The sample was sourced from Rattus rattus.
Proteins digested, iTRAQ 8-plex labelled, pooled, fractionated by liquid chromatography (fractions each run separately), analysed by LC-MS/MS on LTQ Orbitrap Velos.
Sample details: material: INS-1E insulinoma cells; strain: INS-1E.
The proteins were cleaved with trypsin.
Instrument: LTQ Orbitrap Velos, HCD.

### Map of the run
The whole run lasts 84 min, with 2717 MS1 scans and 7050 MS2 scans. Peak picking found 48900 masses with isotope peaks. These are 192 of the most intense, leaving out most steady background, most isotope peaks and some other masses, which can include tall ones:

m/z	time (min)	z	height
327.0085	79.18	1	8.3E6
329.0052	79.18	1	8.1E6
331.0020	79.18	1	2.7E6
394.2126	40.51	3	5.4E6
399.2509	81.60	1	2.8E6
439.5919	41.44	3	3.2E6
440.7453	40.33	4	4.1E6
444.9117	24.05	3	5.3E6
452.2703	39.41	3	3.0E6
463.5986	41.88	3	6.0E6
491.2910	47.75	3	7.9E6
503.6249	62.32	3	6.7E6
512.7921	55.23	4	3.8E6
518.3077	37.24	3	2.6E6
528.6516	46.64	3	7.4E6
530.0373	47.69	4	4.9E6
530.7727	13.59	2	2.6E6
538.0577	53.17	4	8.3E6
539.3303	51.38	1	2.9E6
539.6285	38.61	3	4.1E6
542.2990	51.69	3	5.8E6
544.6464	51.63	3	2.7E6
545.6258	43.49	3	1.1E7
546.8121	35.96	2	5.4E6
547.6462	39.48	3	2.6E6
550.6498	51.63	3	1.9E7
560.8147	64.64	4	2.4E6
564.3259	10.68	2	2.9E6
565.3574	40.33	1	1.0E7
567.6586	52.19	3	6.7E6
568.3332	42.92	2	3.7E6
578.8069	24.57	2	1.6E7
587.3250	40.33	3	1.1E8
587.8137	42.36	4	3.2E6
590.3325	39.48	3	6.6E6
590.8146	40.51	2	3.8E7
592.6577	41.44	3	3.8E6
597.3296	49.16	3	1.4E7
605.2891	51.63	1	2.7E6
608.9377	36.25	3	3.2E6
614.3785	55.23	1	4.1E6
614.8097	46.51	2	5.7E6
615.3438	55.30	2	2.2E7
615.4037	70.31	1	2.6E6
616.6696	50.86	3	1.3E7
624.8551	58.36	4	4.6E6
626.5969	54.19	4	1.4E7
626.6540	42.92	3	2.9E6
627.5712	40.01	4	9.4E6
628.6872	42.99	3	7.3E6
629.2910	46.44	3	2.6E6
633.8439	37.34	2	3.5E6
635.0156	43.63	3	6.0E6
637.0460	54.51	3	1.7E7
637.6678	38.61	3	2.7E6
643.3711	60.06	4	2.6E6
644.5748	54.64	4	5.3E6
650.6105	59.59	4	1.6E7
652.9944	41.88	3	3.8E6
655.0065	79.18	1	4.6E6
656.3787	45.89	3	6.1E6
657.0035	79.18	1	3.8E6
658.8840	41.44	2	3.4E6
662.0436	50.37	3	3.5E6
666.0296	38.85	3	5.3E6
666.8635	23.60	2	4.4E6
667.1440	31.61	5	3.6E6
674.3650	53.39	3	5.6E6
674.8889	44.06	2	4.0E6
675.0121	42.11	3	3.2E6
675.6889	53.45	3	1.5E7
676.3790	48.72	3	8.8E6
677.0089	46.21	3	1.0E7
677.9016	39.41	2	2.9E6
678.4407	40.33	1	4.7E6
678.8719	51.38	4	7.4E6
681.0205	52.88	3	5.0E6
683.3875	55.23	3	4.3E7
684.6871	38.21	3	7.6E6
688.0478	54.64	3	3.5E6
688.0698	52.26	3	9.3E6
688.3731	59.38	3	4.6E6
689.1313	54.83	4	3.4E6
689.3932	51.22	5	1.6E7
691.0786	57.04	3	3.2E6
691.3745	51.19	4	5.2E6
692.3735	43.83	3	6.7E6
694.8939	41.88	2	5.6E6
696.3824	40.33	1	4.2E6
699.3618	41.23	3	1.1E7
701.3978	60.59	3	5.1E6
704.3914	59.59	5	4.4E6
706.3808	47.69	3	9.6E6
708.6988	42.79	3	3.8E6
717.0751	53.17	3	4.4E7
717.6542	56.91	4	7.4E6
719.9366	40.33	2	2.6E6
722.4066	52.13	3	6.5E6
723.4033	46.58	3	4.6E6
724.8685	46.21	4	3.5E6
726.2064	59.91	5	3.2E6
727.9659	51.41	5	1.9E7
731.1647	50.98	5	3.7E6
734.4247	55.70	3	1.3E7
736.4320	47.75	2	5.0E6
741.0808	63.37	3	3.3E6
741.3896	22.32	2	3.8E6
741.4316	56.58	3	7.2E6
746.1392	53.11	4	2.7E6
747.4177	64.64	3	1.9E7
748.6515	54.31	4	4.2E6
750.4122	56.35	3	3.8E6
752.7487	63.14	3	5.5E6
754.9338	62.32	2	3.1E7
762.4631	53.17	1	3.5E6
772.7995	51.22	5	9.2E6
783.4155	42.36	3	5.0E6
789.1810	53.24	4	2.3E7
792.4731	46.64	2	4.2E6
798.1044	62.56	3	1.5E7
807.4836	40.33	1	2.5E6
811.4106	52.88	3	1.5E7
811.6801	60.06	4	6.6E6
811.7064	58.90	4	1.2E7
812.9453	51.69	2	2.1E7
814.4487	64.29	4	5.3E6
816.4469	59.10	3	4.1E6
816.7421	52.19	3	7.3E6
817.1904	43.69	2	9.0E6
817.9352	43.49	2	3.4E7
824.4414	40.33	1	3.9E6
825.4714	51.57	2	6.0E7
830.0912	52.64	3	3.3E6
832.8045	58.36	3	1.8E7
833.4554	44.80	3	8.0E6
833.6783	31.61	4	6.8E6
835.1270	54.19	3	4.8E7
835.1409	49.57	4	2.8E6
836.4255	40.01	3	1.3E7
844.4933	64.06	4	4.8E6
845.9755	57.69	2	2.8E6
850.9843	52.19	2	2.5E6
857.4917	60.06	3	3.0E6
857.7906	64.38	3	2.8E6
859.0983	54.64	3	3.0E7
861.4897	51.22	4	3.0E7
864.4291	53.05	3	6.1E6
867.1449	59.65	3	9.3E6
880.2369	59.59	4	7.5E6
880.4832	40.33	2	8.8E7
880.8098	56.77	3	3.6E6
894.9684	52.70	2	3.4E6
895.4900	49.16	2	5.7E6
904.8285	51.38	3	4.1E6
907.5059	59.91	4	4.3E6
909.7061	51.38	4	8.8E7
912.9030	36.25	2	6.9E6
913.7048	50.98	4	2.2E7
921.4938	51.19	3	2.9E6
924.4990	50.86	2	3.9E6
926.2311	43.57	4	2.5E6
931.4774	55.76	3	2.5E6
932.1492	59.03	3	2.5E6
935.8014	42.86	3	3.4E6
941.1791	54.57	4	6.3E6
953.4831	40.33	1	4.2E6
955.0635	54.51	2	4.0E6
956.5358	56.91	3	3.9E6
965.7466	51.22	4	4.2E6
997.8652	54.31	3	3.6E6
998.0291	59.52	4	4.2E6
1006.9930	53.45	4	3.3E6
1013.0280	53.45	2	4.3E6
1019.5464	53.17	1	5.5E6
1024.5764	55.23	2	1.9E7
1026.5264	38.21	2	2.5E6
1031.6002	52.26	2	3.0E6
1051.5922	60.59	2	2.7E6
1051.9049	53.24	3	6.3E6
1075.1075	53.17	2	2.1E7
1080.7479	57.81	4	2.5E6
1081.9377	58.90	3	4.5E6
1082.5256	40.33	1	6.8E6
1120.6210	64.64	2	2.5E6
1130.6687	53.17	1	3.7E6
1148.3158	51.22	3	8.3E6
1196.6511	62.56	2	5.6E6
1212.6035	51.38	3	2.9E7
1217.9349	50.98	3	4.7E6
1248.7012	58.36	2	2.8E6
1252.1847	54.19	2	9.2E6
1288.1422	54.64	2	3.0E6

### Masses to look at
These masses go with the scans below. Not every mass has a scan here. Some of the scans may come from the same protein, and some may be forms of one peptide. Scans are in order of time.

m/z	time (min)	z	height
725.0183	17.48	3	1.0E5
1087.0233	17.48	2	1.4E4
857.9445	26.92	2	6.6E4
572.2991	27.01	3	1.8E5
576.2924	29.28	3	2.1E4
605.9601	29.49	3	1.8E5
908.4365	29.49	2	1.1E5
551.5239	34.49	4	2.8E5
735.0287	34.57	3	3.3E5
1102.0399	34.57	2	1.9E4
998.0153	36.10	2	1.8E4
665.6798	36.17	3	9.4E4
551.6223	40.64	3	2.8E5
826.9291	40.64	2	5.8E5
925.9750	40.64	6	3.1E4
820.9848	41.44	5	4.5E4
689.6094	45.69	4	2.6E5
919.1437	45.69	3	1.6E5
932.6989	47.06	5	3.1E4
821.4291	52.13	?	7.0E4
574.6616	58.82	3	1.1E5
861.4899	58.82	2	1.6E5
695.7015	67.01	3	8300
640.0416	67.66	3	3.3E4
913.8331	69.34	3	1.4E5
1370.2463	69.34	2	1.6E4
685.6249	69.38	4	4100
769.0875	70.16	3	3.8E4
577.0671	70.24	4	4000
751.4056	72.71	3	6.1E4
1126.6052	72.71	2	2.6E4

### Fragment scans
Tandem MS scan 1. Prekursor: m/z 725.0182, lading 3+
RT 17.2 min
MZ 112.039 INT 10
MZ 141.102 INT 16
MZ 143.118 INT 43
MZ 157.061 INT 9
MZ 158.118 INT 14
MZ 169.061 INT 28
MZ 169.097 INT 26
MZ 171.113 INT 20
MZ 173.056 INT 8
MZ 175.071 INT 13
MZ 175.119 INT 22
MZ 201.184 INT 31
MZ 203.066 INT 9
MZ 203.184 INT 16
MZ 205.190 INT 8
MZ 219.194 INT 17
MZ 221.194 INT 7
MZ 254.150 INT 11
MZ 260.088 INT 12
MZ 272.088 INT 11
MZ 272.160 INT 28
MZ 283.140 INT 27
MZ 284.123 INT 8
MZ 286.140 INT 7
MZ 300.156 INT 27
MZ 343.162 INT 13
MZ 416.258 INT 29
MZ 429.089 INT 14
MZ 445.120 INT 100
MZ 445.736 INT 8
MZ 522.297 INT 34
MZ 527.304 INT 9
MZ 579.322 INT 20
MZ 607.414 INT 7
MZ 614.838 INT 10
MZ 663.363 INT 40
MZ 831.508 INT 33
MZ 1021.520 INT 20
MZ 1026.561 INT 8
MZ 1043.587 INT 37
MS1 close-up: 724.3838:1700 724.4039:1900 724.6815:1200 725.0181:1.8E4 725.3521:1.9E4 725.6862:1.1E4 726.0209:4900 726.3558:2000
Peak identities:
175.119 → y1
607.414 → y2
831.508 → y4
416.258 → y4^2
1043.587 → y6
522.297 → y6^2
579.322 → y7^2
614.838 → y8^2
663.363 → y9^2
300.156 → b3
1026.561 → y6-17
169.061 → b2-18
272.160 → a3
260.088 → int(GDS)
283.140 → int(PAN)
284.123 → int(DPA)
286.140 → int(LGD)
343.162 → int(GLGD)
Peptide matches: {"(ac)-SGLGDSSSDPANPDSHK(itraq8)R": "high, 90%"}

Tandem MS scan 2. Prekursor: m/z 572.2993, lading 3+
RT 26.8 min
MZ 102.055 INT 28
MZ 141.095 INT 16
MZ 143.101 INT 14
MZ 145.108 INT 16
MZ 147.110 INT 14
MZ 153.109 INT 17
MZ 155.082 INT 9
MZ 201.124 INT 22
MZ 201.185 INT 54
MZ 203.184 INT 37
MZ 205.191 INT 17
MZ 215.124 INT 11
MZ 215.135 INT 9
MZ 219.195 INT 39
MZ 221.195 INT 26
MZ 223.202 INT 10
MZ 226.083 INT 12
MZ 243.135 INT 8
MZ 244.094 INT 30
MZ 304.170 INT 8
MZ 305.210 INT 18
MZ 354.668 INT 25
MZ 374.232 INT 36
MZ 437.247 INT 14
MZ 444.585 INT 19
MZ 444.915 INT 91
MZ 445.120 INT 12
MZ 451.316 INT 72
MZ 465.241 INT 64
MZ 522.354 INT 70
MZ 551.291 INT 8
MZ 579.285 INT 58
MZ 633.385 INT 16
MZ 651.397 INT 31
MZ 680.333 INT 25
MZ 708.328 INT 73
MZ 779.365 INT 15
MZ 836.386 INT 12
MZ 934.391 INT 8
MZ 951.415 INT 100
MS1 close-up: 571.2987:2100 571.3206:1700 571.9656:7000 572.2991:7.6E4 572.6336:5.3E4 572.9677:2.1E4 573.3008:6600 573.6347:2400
Peak identities:
451.316 → y1
522.354 → y2
651.397 → y3
465.241 → b1
579.285 → b2
708.328 → b3
779.365 → b4
836.386 → b5
951.415 → b6
633.385 → y3-18
374.232 → y4-17^2
934.391 → b6-17
437.247 → a1
551.291 → a2
680.333 → a3
215.135 → int(IE-28)
226.083 → int(NE-18)
243.135 → int(IE)
244.094 → int(NE)
102.055 → imm. E
305.210 → cleaved tag
Peptide matches: {"(itraq8)-C(cam)NEAGDIEAK(itraq8)": "very high, 99%"}

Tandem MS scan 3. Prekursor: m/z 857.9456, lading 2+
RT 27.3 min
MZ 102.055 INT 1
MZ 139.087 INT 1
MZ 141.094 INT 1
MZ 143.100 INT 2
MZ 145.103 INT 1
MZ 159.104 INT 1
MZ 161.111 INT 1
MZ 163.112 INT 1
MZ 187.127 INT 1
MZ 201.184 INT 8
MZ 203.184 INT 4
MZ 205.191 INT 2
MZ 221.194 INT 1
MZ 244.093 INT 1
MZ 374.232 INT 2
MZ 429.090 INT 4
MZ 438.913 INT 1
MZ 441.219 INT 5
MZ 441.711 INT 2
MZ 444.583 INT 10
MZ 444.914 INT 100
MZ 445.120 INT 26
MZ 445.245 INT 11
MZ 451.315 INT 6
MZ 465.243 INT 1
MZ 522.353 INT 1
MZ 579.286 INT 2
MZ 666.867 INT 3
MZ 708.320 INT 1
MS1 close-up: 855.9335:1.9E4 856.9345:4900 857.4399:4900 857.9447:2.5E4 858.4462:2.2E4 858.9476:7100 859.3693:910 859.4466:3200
Same neutral mass as scan 2, at another charge and at about the same time. The peaks in common include that scan's b1, b2, b3, y1 and y2.
Peak identities:
451.315 → y1
522.353 → y2
465.243 → b1
579.286 → b2
708.320 → b3
102.055 → imm. E
Peptide matches: {"(itraq8)-C(cam)NEAGDIEAK(itraq8)": "high, 90%"}

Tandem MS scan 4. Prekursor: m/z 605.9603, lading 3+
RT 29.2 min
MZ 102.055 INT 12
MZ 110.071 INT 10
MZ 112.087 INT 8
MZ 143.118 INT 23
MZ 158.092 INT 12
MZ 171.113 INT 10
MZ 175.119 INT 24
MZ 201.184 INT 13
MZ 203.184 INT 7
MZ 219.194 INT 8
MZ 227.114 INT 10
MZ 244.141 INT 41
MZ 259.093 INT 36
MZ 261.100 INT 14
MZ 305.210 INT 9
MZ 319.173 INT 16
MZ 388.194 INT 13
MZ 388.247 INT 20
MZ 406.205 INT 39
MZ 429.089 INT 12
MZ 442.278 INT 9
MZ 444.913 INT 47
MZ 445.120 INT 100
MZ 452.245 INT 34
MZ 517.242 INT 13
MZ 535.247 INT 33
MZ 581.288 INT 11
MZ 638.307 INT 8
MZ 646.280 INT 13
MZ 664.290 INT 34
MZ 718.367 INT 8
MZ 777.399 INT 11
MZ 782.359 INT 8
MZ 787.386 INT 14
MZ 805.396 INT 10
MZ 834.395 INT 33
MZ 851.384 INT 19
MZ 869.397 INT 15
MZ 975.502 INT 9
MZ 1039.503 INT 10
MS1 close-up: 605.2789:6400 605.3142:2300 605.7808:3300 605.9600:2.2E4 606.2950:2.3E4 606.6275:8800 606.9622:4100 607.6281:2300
Peak identities:
175.119 → y1
319.173 → y3
406.205 → y4
535.247 → y5
664.290 → y6
834.395 → y8
452.245 → b1
581.288 → b2
638.307 → b3
782.359 → b5
869.397 → b6
1039.503 → b8
158.092 → y1-17
244.141 → y2-18
388.194 → y4-18
517.242 → y5-18
646.280 → y6-18
718.367 → b5-64
805.396 → b6-64
851.384 → b6-18
975.502 → b8-64
143.118 → int(LG-28)
171.113 → int(LG)
259.093 → int(EE)
102.055 → imm. E
112.087 → imm. R-17
305.210 → cleaved tag
Peptide matches: {"(itraq8)-M(ox)EGSGSLGLEESGSR": "very high, 99%"}

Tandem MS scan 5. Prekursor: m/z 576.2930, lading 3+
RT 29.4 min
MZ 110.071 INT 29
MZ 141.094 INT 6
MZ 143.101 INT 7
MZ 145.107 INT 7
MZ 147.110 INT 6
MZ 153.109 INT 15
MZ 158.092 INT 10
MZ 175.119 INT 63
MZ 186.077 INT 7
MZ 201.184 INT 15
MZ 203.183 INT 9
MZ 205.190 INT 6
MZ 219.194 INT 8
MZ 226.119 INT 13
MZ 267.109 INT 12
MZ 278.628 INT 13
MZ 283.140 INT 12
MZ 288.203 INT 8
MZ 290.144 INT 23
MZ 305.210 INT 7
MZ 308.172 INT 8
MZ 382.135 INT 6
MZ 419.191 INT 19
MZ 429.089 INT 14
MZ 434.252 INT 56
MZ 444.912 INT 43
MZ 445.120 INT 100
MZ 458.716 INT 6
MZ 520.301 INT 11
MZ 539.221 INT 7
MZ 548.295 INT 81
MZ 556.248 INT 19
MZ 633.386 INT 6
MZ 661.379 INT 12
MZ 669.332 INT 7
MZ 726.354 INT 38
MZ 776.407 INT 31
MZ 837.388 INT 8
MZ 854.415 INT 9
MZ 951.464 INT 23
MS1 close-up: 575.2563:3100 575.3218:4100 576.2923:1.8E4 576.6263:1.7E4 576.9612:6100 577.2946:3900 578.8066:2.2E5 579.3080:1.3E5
Peak identities:
175.119 → y1
290.144 → y2
419.191 → y3
556.248 → y4
278.628 → y4^2
669.332 → y5
726.354 → y6
854.415 → y7
951.464 → y8
434.252 → b1
548.295 → b2
661.379 → b3
776.407 → b4
158.092 → y1-17
539.221 → y4-17
837.388 → y7-17
520.301 → a2
633.386 → a3
226.119 → int(PQ)
267.109 → int(HE)
283.140 → int(PQG)
308.172 → int(GLH)
382.135 → int(HED)
110.071 → imm. H
305.210 → cleaved tag
Peptide matches: {"(itraq8)-ENLDPQGLHEDR": "very high, 99%"}

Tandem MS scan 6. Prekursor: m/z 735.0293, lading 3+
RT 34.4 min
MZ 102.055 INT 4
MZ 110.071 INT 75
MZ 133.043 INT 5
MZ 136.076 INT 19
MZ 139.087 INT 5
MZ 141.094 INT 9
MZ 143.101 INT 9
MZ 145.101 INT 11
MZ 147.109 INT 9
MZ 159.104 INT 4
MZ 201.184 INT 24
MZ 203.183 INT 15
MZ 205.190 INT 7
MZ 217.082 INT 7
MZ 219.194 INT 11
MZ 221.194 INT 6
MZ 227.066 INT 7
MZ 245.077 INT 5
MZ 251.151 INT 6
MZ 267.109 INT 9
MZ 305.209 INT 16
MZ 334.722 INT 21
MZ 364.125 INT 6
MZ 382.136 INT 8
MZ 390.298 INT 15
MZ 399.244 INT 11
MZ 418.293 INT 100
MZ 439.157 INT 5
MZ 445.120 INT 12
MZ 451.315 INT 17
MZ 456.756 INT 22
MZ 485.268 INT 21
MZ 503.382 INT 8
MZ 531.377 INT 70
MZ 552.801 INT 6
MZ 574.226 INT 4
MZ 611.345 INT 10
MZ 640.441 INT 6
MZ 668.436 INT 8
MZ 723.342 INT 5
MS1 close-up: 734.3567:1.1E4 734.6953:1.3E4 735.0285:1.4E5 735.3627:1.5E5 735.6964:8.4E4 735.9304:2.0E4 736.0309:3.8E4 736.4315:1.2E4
Peak identities:
451.315 → y1
611.345 → y2
418.293 → b1
531.377 → b2
668.436 → b3
334.722 → b3^2
399.244 → b4^2
456.756 → b5^2
485.268 → b6^2
390.298 → a1
503.382 → a2
640.441 → a3
217.082 → int(SE)
227.066 → int(ED-18)
245.077 → int(ED)
251.151 → int(IH)
267.109 → int(HE)
364.125 → int(HED-18)
382.136 → int(HED)
439.157 → int(HEDG)
102.055 → imm. E
110.071 → imm. H
133.043 → imm. C(cam)
136.076 → imm. Y
305.209 → cleaved tag
Peptide matches: {"(itraq8)-IIHEDGYSEDEC(cam)K(itraq8)": "very high, 99%"}

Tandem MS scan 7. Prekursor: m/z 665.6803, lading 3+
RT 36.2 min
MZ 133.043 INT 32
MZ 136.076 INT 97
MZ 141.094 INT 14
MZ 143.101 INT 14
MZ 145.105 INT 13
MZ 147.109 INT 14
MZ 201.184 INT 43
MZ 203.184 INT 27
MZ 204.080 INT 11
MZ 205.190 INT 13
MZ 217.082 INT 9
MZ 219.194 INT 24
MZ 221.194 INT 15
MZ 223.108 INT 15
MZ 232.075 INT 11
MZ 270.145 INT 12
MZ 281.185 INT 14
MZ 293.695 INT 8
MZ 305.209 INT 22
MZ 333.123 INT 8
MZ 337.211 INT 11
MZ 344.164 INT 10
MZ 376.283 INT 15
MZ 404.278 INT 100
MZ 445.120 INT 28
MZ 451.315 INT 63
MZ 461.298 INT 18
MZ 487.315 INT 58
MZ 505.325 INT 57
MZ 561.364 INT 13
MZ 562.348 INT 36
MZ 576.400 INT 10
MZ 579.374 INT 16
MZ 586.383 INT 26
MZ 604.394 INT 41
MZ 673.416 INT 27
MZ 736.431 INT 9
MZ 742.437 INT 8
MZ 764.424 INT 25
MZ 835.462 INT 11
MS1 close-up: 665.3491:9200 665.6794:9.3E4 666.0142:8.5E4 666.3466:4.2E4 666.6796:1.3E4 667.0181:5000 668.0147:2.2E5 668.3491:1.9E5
Peak identities:
451.315 → y1
579.374 → y2
742.437 → y3
404.278 → b1
505.325 → b2
604.394 → b3
764.424 → b4
835.462 → b5
561.364 → y2-18
562.348 → y2-17
487.315 → b2-18
586.383 → b3-18
376.283 → a1
576.400 → a3
736.431 → a4
204.080 → int(C(cam)A-28)
217.082 → int(TD)
232.075 → int(C(cam)A)
333.123 → int(C(cam)AT)
133.043 → imm. C(cam)
136.076 → imm. Y
305.209 → cleaved tag
Peptide matches: {"(itraq8)-VTVC(cam)ATDDSYQK(itraq8)": "very high, 99%"}

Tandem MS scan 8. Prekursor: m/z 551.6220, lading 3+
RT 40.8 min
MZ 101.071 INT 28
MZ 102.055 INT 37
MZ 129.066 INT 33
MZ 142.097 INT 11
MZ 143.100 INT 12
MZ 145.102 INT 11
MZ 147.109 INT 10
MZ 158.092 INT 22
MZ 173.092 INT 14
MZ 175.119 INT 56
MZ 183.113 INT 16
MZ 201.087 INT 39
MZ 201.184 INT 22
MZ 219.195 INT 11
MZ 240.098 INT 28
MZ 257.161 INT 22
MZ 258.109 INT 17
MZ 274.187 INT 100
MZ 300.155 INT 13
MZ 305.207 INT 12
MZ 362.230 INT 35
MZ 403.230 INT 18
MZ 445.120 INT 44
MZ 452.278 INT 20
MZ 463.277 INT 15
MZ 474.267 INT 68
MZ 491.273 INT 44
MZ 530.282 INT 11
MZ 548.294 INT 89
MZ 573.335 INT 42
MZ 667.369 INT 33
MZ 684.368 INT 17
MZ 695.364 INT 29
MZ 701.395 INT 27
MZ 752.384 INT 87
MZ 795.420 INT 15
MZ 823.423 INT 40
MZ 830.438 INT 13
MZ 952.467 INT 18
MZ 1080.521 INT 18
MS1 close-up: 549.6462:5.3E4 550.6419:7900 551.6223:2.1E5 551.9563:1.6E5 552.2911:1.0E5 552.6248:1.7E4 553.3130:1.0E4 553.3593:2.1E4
Peak identities:
175.119 → y1
274.187 → y2
403.230 → y3
474.267 → y4
573.335 → y5
701.395 → y6
830.438 → y7
362.230 → b1
491.273 → b2
548.294 → b3
695.364 → b4
752.384 → b5
823.423 → b6
952.467 → b7
1080.521 → b8
158.092 → y1-17
257.161 → y2-17
684.368 → y6-17
530.282 → b3-18
463.277 → a2
667.369 → a4
795.420 → a6
129.066 → int(GA)
173.092 → int(AE-28)
201.087 → int(AE)
240.098 → int(EQ-18)
258.109 → int(EQ)
300.155 → int(VAE)
101.071 → imm. Q
102.055 → imm. E
305.207 → cleaved tag
Peptide matches: {"(itraq8)-GEGFGAEQVAEVR": "very high, 99%"}

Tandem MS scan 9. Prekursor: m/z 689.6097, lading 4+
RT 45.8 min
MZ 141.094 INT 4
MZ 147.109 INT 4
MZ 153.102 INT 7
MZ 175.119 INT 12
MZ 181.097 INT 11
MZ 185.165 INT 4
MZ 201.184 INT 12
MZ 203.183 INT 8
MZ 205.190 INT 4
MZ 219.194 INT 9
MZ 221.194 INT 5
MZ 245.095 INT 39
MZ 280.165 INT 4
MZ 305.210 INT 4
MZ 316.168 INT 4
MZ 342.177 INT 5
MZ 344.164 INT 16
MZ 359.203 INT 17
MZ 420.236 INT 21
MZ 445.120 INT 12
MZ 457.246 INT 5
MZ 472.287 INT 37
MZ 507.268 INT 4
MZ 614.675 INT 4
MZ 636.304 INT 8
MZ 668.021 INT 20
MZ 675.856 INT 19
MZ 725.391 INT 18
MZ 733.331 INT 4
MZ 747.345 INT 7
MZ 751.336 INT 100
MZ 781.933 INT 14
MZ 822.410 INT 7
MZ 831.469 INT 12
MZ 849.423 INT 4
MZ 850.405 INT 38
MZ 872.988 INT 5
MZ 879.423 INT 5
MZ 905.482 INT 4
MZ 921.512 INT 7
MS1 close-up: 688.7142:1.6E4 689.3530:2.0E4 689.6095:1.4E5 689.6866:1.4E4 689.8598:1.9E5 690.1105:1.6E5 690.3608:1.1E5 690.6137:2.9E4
Peak identities:
175.119 → y1
359.203 → y3
472.287 → y4
747.345 → y6
675.856 → y9^2
725.391 → y10^2
781.933 → y11^2
831.469 → y12^2
420.236 → b1
507.268 → b2
636.304 → b3
751.336 → b4
850.405 → b5
342.177 → y3-17
733.331 → b4-18
822.410 → a5
245.095 → int(PM(ox))
344.164 → int(VPM(ox))
457.246 → int(PM(ox)VL)
305.210 → cleaved tag
Peptide matches: {"(itraq8)-DSEDVPM(ox)VLVGNK(itraq8)C(cam)DLPSR": "very high, 99%"}

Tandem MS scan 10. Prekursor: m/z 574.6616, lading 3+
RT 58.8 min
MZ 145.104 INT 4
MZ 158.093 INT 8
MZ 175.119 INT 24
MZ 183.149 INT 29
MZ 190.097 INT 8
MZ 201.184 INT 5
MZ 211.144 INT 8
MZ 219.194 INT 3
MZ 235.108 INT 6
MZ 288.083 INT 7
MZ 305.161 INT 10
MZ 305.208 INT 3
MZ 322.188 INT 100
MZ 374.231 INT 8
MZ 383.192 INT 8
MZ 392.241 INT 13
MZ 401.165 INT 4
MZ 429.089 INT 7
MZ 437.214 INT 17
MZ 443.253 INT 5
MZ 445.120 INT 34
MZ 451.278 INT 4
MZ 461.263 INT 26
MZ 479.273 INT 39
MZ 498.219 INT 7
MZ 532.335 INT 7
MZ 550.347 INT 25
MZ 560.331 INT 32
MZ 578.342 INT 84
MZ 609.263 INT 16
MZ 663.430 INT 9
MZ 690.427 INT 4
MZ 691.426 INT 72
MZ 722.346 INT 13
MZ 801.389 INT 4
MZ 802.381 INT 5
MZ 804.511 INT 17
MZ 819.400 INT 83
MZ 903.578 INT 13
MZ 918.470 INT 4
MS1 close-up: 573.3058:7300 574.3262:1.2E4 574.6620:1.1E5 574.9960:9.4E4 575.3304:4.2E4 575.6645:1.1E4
Peak identities:
175.119 → y1
322.188 → y2
437.214 → y3
609.263 → y5
722.346 → y6
819.400 → y7
918.470 → y8
392.241 → b1
479.273 → b2
578.342 → b3
691.426 → b4
804.511 → b5
903.578 → b6
158.093 → y1-17
305.161 → y2-17
801.389 → y7-18
802.381 → y7-17
461.263 → b2-18
560.331 → b3-18
451.278 → a2
550.347 → a3
663.430 → a4
183.149 → int(PL-28)
211.144 → int(PL)
288.083 → int(GDD)
383.192 → int(PLGD)
401.165 → int(LGDD)
498.219 → int(PLGDD)
305.208 → cleaved tag
Peptide matches: {"(itraq8)-SSVLLVPLGDDFR": "very high, 99%"}

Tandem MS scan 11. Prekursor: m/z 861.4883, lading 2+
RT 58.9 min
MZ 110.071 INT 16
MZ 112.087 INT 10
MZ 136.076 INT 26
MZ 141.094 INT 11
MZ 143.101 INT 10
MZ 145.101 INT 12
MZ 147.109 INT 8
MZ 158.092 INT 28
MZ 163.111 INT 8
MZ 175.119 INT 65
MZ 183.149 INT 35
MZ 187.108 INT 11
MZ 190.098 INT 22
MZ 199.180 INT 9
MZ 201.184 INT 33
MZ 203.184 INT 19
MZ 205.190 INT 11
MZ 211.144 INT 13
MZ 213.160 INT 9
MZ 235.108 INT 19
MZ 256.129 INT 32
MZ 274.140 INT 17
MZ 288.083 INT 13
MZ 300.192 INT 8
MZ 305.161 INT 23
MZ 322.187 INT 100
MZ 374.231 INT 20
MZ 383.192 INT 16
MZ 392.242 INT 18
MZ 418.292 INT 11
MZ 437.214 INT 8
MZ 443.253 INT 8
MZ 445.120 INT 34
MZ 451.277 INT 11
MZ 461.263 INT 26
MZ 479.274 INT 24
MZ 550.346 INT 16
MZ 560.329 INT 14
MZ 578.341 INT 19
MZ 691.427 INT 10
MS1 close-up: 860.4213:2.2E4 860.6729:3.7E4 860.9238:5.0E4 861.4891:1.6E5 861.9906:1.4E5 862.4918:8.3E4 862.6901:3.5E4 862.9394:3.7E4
Same neutral mass as scan 10, at another charge and at about the same time. Shared peaks include scan 10's b1, b2, b3, b4, y1, y2 and y3.
Peak identities:
175.119 → y1
322.187 → y2
437.214 → y3
392.242 → b1
479.274 → b2
578.341 → b3
691.427 → b4
158.092 → y1-17
305.161 → y2-17
461.263 → b2-18
560.329 → b3-18
451.277 → a2
550.346 → a3
183.149 → int(PL-28)
187.108 → int(SV)
211.144 → int(PL)
213.160 → int(VL)
288.083 → int(GDD)
300.192 → int(SVL)
383.192 → int(PLGD)
112.087 → imm. R-17
Peptide matches: {"(itraq8)-SSVLLVPLGDDFR": "very high, 99%"}

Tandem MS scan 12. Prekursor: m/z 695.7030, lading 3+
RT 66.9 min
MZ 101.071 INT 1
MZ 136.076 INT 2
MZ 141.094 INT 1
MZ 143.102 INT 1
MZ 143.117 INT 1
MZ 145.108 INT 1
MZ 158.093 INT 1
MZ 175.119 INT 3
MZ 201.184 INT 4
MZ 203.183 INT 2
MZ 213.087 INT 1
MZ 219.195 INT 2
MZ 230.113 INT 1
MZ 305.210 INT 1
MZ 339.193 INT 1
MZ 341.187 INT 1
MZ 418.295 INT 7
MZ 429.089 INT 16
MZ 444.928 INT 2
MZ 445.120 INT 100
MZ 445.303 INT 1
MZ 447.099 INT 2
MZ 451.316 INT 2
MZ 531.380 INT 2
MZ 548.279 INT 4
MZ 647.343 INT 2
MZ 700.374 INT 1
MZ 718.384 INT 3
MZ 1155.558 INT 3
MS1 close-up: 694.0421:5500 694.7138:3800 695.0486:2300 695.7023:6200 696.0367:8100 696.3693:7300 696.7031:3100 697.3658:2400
Peak identities:
175.119 → y1
548.279 → y6
647.343 → y7
718.384 → y8
418.295 → b1
531.380 → b2
1155.558 → b7
158.093 → y1-17
700.374 → y8-18
305.210 → cleaved tag
Peptide matches: {"(itraq8)-LLSC(cam)FDDLVAVGTASGR": "high, 90%"}

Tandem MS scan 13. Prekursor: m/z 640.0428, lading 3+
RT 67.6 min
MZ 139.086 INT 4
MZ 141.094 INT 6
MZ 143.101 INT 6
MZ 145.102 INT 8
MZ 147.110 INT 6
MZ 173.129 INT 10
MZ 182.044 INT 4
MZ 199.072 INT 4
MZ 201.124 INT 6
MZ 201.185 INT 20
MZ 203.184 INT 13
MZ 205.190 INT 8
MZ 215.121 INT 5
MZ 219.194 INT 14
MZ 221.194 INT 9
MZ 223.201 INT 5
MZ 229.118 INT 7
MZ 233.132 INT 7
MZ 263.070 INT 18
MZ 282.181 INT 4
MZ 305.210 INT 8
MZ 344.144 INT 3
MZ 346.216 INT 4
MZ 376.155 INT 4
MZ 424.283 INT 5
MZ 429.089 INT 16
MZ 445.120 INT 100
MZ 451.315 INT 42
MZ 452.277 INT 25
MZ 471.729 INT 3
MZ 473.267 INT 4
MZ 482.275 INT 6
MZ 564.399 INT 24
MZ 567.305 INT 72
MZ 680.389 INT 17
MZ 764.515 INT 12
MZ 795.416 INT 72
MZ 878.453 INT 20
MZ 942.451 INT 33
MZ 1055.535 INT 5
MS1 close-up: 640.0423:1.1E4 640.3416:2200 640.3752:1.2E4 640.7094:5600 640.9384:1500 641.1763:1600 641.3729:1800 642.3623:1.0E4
Peak identities:
451.315 → y1
564.399 → y2
764.515 → y4
452.277 → b1
567.305 → b2
680.389 → b3
795.416 → b4
942.451 → b5
1055.535 → b6
878.453 → b5-64
424.283 → a1
173.129 → int(SL-28)
201.124 → int(SL)
229.118 → int(DI)
263.070 → int(DM(ox))
344.144 → int(DID)
376.155 → int(IDM(ox))
305.210 → cleaved tag
Peptide matches: {"(itraq8)-FDIDM(ox)LVSLLK(itraq8)": "very high, 99%"}

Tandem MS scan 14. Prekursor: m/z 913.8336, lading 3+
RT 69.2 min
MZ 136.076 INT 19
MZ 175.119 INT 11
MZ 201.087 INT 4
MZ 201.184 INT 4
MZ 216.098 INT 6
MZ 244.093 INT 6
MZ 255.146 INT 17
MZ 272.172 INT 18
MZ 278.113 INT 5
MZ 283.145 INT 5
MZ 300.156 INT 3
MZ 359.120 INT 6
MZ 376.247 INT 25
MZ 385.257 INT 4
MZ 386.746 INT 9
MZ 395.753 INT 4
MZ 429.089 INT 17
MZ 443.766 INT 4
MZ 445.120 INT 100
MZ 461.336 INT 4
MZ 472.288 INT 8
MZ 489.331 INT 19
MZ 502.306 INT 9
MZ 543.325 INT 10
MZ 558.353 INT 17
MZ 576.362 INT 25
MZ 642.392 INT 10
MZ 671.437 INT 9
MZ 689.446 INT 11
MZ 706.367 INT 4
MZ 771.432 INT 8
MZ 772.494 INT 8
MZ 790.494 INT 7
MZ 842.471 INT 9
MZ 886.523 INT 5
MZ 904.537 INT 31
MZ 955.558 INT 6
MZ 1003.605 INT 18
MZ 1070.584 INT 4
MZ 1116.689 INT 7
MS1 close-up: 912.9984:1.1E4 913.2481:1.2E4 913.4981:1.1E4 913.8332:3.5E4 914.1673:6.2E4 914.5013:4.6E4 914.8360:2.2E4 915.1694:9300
Peak identities:
175.119 → y1
272.172 → y2
385.257 → y3
472.288 → y4
543.325 → y5
642.392 → y6
771.432 → y7
842.471 → y8
955.558 → y9
1070.584 → y10
376.247 → b1
489.331 → b2
576.362 → b3
689.446 → b4
790.494 → b5
904.537 → b6
1003.605 → b7
1116.689 → b8
255.146 → y2-17
558.353 → b3-18
671.437 → b4-18
772.494 → b5-18
886.523 → b6-18
461.336 → a2
201.087 → int(AE)
216.098 → int(TN)
244.093 → int(NE)
278.113 → int(YN)
300.156 → int(DLA)
359.120 → int(NED)
136.076 → imm. Y
Peptide matches: {"(itraq8)-ALSITNVLFYNEDLAEVASLPR": "very high, 99%"}

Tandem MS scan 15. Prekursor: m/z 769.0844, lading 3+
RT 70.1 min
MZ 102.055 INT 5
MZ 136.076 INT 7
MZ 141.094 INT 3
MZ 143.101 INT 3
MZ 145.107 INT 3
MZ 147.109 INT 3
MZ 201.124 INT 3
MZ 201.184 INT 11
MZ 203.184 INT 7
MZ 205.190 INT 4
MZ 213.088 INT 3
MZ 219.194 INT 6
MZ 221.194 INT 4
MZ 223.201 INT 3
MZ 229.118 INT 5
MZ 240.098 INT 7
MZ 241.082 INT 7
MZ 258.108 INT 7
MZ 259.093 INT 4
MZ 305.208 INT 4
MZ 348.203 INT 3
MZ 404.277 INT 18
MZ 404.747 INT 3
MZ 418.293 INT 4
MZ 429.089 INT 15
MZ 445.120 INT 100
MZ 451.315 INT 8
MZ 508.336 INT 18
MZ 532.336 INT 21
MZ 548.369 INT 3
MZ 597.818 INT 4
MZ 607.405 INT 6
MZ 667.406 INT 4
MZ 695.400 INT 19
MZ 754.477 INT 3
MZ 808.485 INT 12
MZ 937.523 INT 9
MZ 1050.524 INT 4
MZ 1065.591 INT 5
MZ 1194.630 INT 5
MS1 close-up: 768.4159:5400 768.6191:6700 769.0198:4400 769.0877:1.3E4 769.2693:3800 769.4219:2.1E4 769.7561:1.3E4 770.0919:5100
Peak identities:
451.315 → y1
508.336 → y2
607.405 → y3
754.477 → y4
404.277 → b1
532.336 → b2
695.400 → b3
808.485 → b4
937.523 → b5
1065.591 → b6
1194.630 → b7
667.406 → a3
102.055 → imm. E
136.076 → imm. Y
305.208 → cleaved tag
Peptide matches: {"(itraq8)-VQYLEQEVEEFVGK(itraq8)": "very high, 99%"}

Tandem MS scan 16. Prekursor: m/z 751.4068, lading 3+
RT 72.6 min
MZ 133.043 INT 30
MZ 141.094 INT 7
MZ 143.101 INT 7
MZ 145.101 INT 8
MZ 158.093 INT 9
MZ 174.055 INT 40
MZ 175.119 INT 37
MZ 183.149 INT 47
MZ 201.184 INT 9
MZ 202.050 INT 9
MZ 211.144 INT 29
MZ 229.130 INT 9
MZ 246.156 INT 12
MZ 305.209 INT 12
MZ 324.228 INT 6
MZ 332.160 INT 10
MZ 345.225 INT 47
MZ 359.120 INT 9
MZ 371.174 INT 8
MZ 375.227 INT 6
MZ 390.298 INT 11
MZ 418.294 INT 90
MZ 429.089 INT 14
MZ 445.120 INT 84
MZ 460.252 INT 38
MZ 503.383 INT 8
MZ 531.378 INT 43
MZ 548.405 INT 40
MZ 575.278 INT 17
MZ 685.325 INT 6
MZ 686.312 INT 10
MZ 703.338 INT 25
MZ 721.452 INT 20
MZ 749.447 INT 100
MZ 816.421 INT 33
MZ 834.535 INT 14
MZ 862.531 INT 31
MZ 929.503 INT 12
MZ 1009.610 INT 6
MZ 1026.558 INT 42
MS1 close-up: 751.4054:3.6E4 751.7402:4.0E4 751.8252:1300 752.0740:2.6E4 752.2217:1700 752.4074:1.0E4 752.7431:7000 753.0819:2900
Peak identities:
175.119 → y1
246.156 → y2
345.225 → y3
460.252 → y4
575.278 → y5
703.338 → y6
816.421 → y7
929.503 → y8
1026.558 → y9
418.294 → b1
531.378 → b2
749.447 → b3
862.531 → b4
1009.610 → b5
158.093 → y1-17
229.130 → y2-17
685.325 → y6-18
686.312 → y6-17
390.298 → a1
503.383 → a2
721.452 → a3
834.535 → a4
183.149 → int(PL-28)
211.144 → int(PL)
324.228 → int(PLL)
332.160 → int(LW(diox))
359.120 → int(QDD)
371.174 → int(C(cam)PL)
133.043 → imm. C(cam)
305.209 → cleaved tag
Peptide matches: {"(itraq8)-LLW(diox)LFGC(cam)PLLQDDVAR": "high, 90%"}

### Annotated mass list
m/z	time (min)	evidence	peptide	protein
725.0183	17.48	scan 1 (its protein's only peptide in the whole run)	(ac)-SGLGDSSSDPANPDSHK(itraq8)R	Ncoa1 (rests on one peptide)
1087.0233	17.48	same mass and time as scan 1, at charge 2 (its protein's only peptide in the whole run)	(ac)-SGLGDSSSDPANPDSHK(itraq8)R	Ncoa1 (rests on one peptide)
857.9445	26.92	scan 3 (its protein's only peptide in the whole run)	(itraq8)-C(cam)NEAGDIEAK(itraq8)	Frg1 (rests on one peptide)
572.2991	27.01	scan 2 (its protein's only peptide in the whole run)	(itraq8)-C(cam)NEAGDIEAK(itraq8)	Frg1 (rests on one peptide)
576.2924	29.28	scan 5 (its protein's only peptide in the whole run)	(itraq8)-ENLDPQGLHEDR	Abcc10 (rests on one peptide)
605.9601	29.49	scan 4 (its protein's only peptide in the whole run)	(itraq8)-M(ox)EGSGSLGLEESGSR	Ppp1r8 (rests on one peptide)
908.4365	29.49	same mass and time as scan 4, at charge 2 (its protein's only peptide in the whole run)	(itraq8)-M(ox)EGSGSLGLEESGSR	Ppp1r8 (rests on one peptide)
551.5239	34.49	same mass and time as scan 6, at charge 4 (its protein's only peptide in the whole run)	(itraq8)-IIHEDGYSEDEC(cam)K(itraq8)	Gnai3 (rests on one peptide)
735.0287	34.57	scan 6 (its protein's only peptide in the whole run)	(itraq8)-IIHEDGYSEDEC(cam)K(itraq8)	Gnai3 (rests on one peptide)
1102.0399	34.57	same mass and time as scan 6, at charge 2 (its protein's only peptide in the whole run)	(itraq8)-IIHEDGYSEDEC(cam)K(itraq8)	Gnai3 (rests on one peptide)
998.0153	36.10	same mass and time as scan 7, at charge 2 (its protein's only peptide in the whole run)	(itraq8)-VTVC(cam)ATDDSYQK(itraq8)	Ell (rests on one peptide)
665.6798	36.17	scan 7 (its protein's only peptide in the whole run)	(itraq8)-VTVC(cam)ATDDSYQK(itraq8)	Ell (rests on one peptide)
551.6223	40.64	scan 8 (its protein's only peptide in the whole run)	(itraq8)-GEGFGAEQVAEVR	Syne2 (rests on one peptide)
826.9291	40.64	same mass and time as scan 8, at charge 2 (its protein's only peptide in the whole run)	(itraq8)-GEGFGAEQVAEVR	Syne2 (rests on one peptide)
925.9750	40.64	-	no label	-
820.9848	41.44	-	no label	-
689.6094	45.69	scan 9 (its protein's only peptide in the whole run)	(itraq8)-DSEDVPM(ox)VLVGNK(itraq8)C(cam)DLPSR	Kras (or a close relative) (rests on one peptide)
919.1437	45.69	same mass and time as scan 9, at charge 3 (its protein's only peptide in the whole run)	(itraq8)-DSEDVPM(ox)VLVGNK(itraq8)C(cam)DLPSR	Kras (or a close relative) (rests on one peptide)
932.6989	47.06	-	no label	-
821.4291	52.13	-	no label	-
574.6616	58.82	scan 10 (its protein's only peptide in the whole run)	(itraq8)-SSVLLVPLGDDFR	Man2a2 (rests on one peptide)
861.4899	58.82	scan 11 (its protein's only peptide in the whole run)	(itraq8)-SSVLLVPLGDDFR	Man2a2 (rests on one peptide)
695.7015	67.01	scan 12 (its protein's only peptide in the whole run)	(itraq8)-LLSC(cam)FDDLVAVGTASGR	Tecpr2 (rests on one peptide)
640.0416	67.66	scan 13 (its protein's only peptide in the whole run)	(itraq8)-FDIDM(ox)LVSLLK(itraq8)	Malsu1 (rests on one peptide)
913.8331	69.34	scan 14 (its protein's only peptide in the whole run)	(itraq8)-ALSITNVLFYNEDLAEVASLPR	Zyg11b (rests on one peptide)
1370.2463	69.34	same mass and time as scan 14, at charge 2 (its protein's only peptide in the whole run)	(itraq8)-ALSITNVLFYNEDLAEVASLPR	Zyg11b (rests on one peptide)
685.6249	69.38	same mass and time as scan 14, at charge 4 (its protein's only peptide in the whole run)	(itraq8)-ALSITNVLFYNEDLAEVASLPR	Zyg11b (rests on one peptide)
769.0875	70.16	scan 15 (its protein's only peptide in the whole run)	(itraq8)-VQYLEQEVEEFVGK(itraq8)	Bag4 (rests on one peptide)
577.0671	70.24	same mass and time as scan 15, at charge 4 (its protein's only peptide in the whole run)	(itraq8)-VQYLEQEVEEFVGK(itraq8)	Bag4 (rests on one peptide)
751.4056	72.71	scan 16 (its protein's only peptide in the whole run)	(itraq8)-LLW(diox)LFGC(cam)PLLQDDVAR	Pfas (rests on one peptide)
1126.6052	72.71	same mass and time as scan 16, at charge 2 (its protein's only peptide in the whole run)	(itraq8)-LLW(diox)LFGC(cam)PLLQDDVAR	Pfas (rests on one peptide)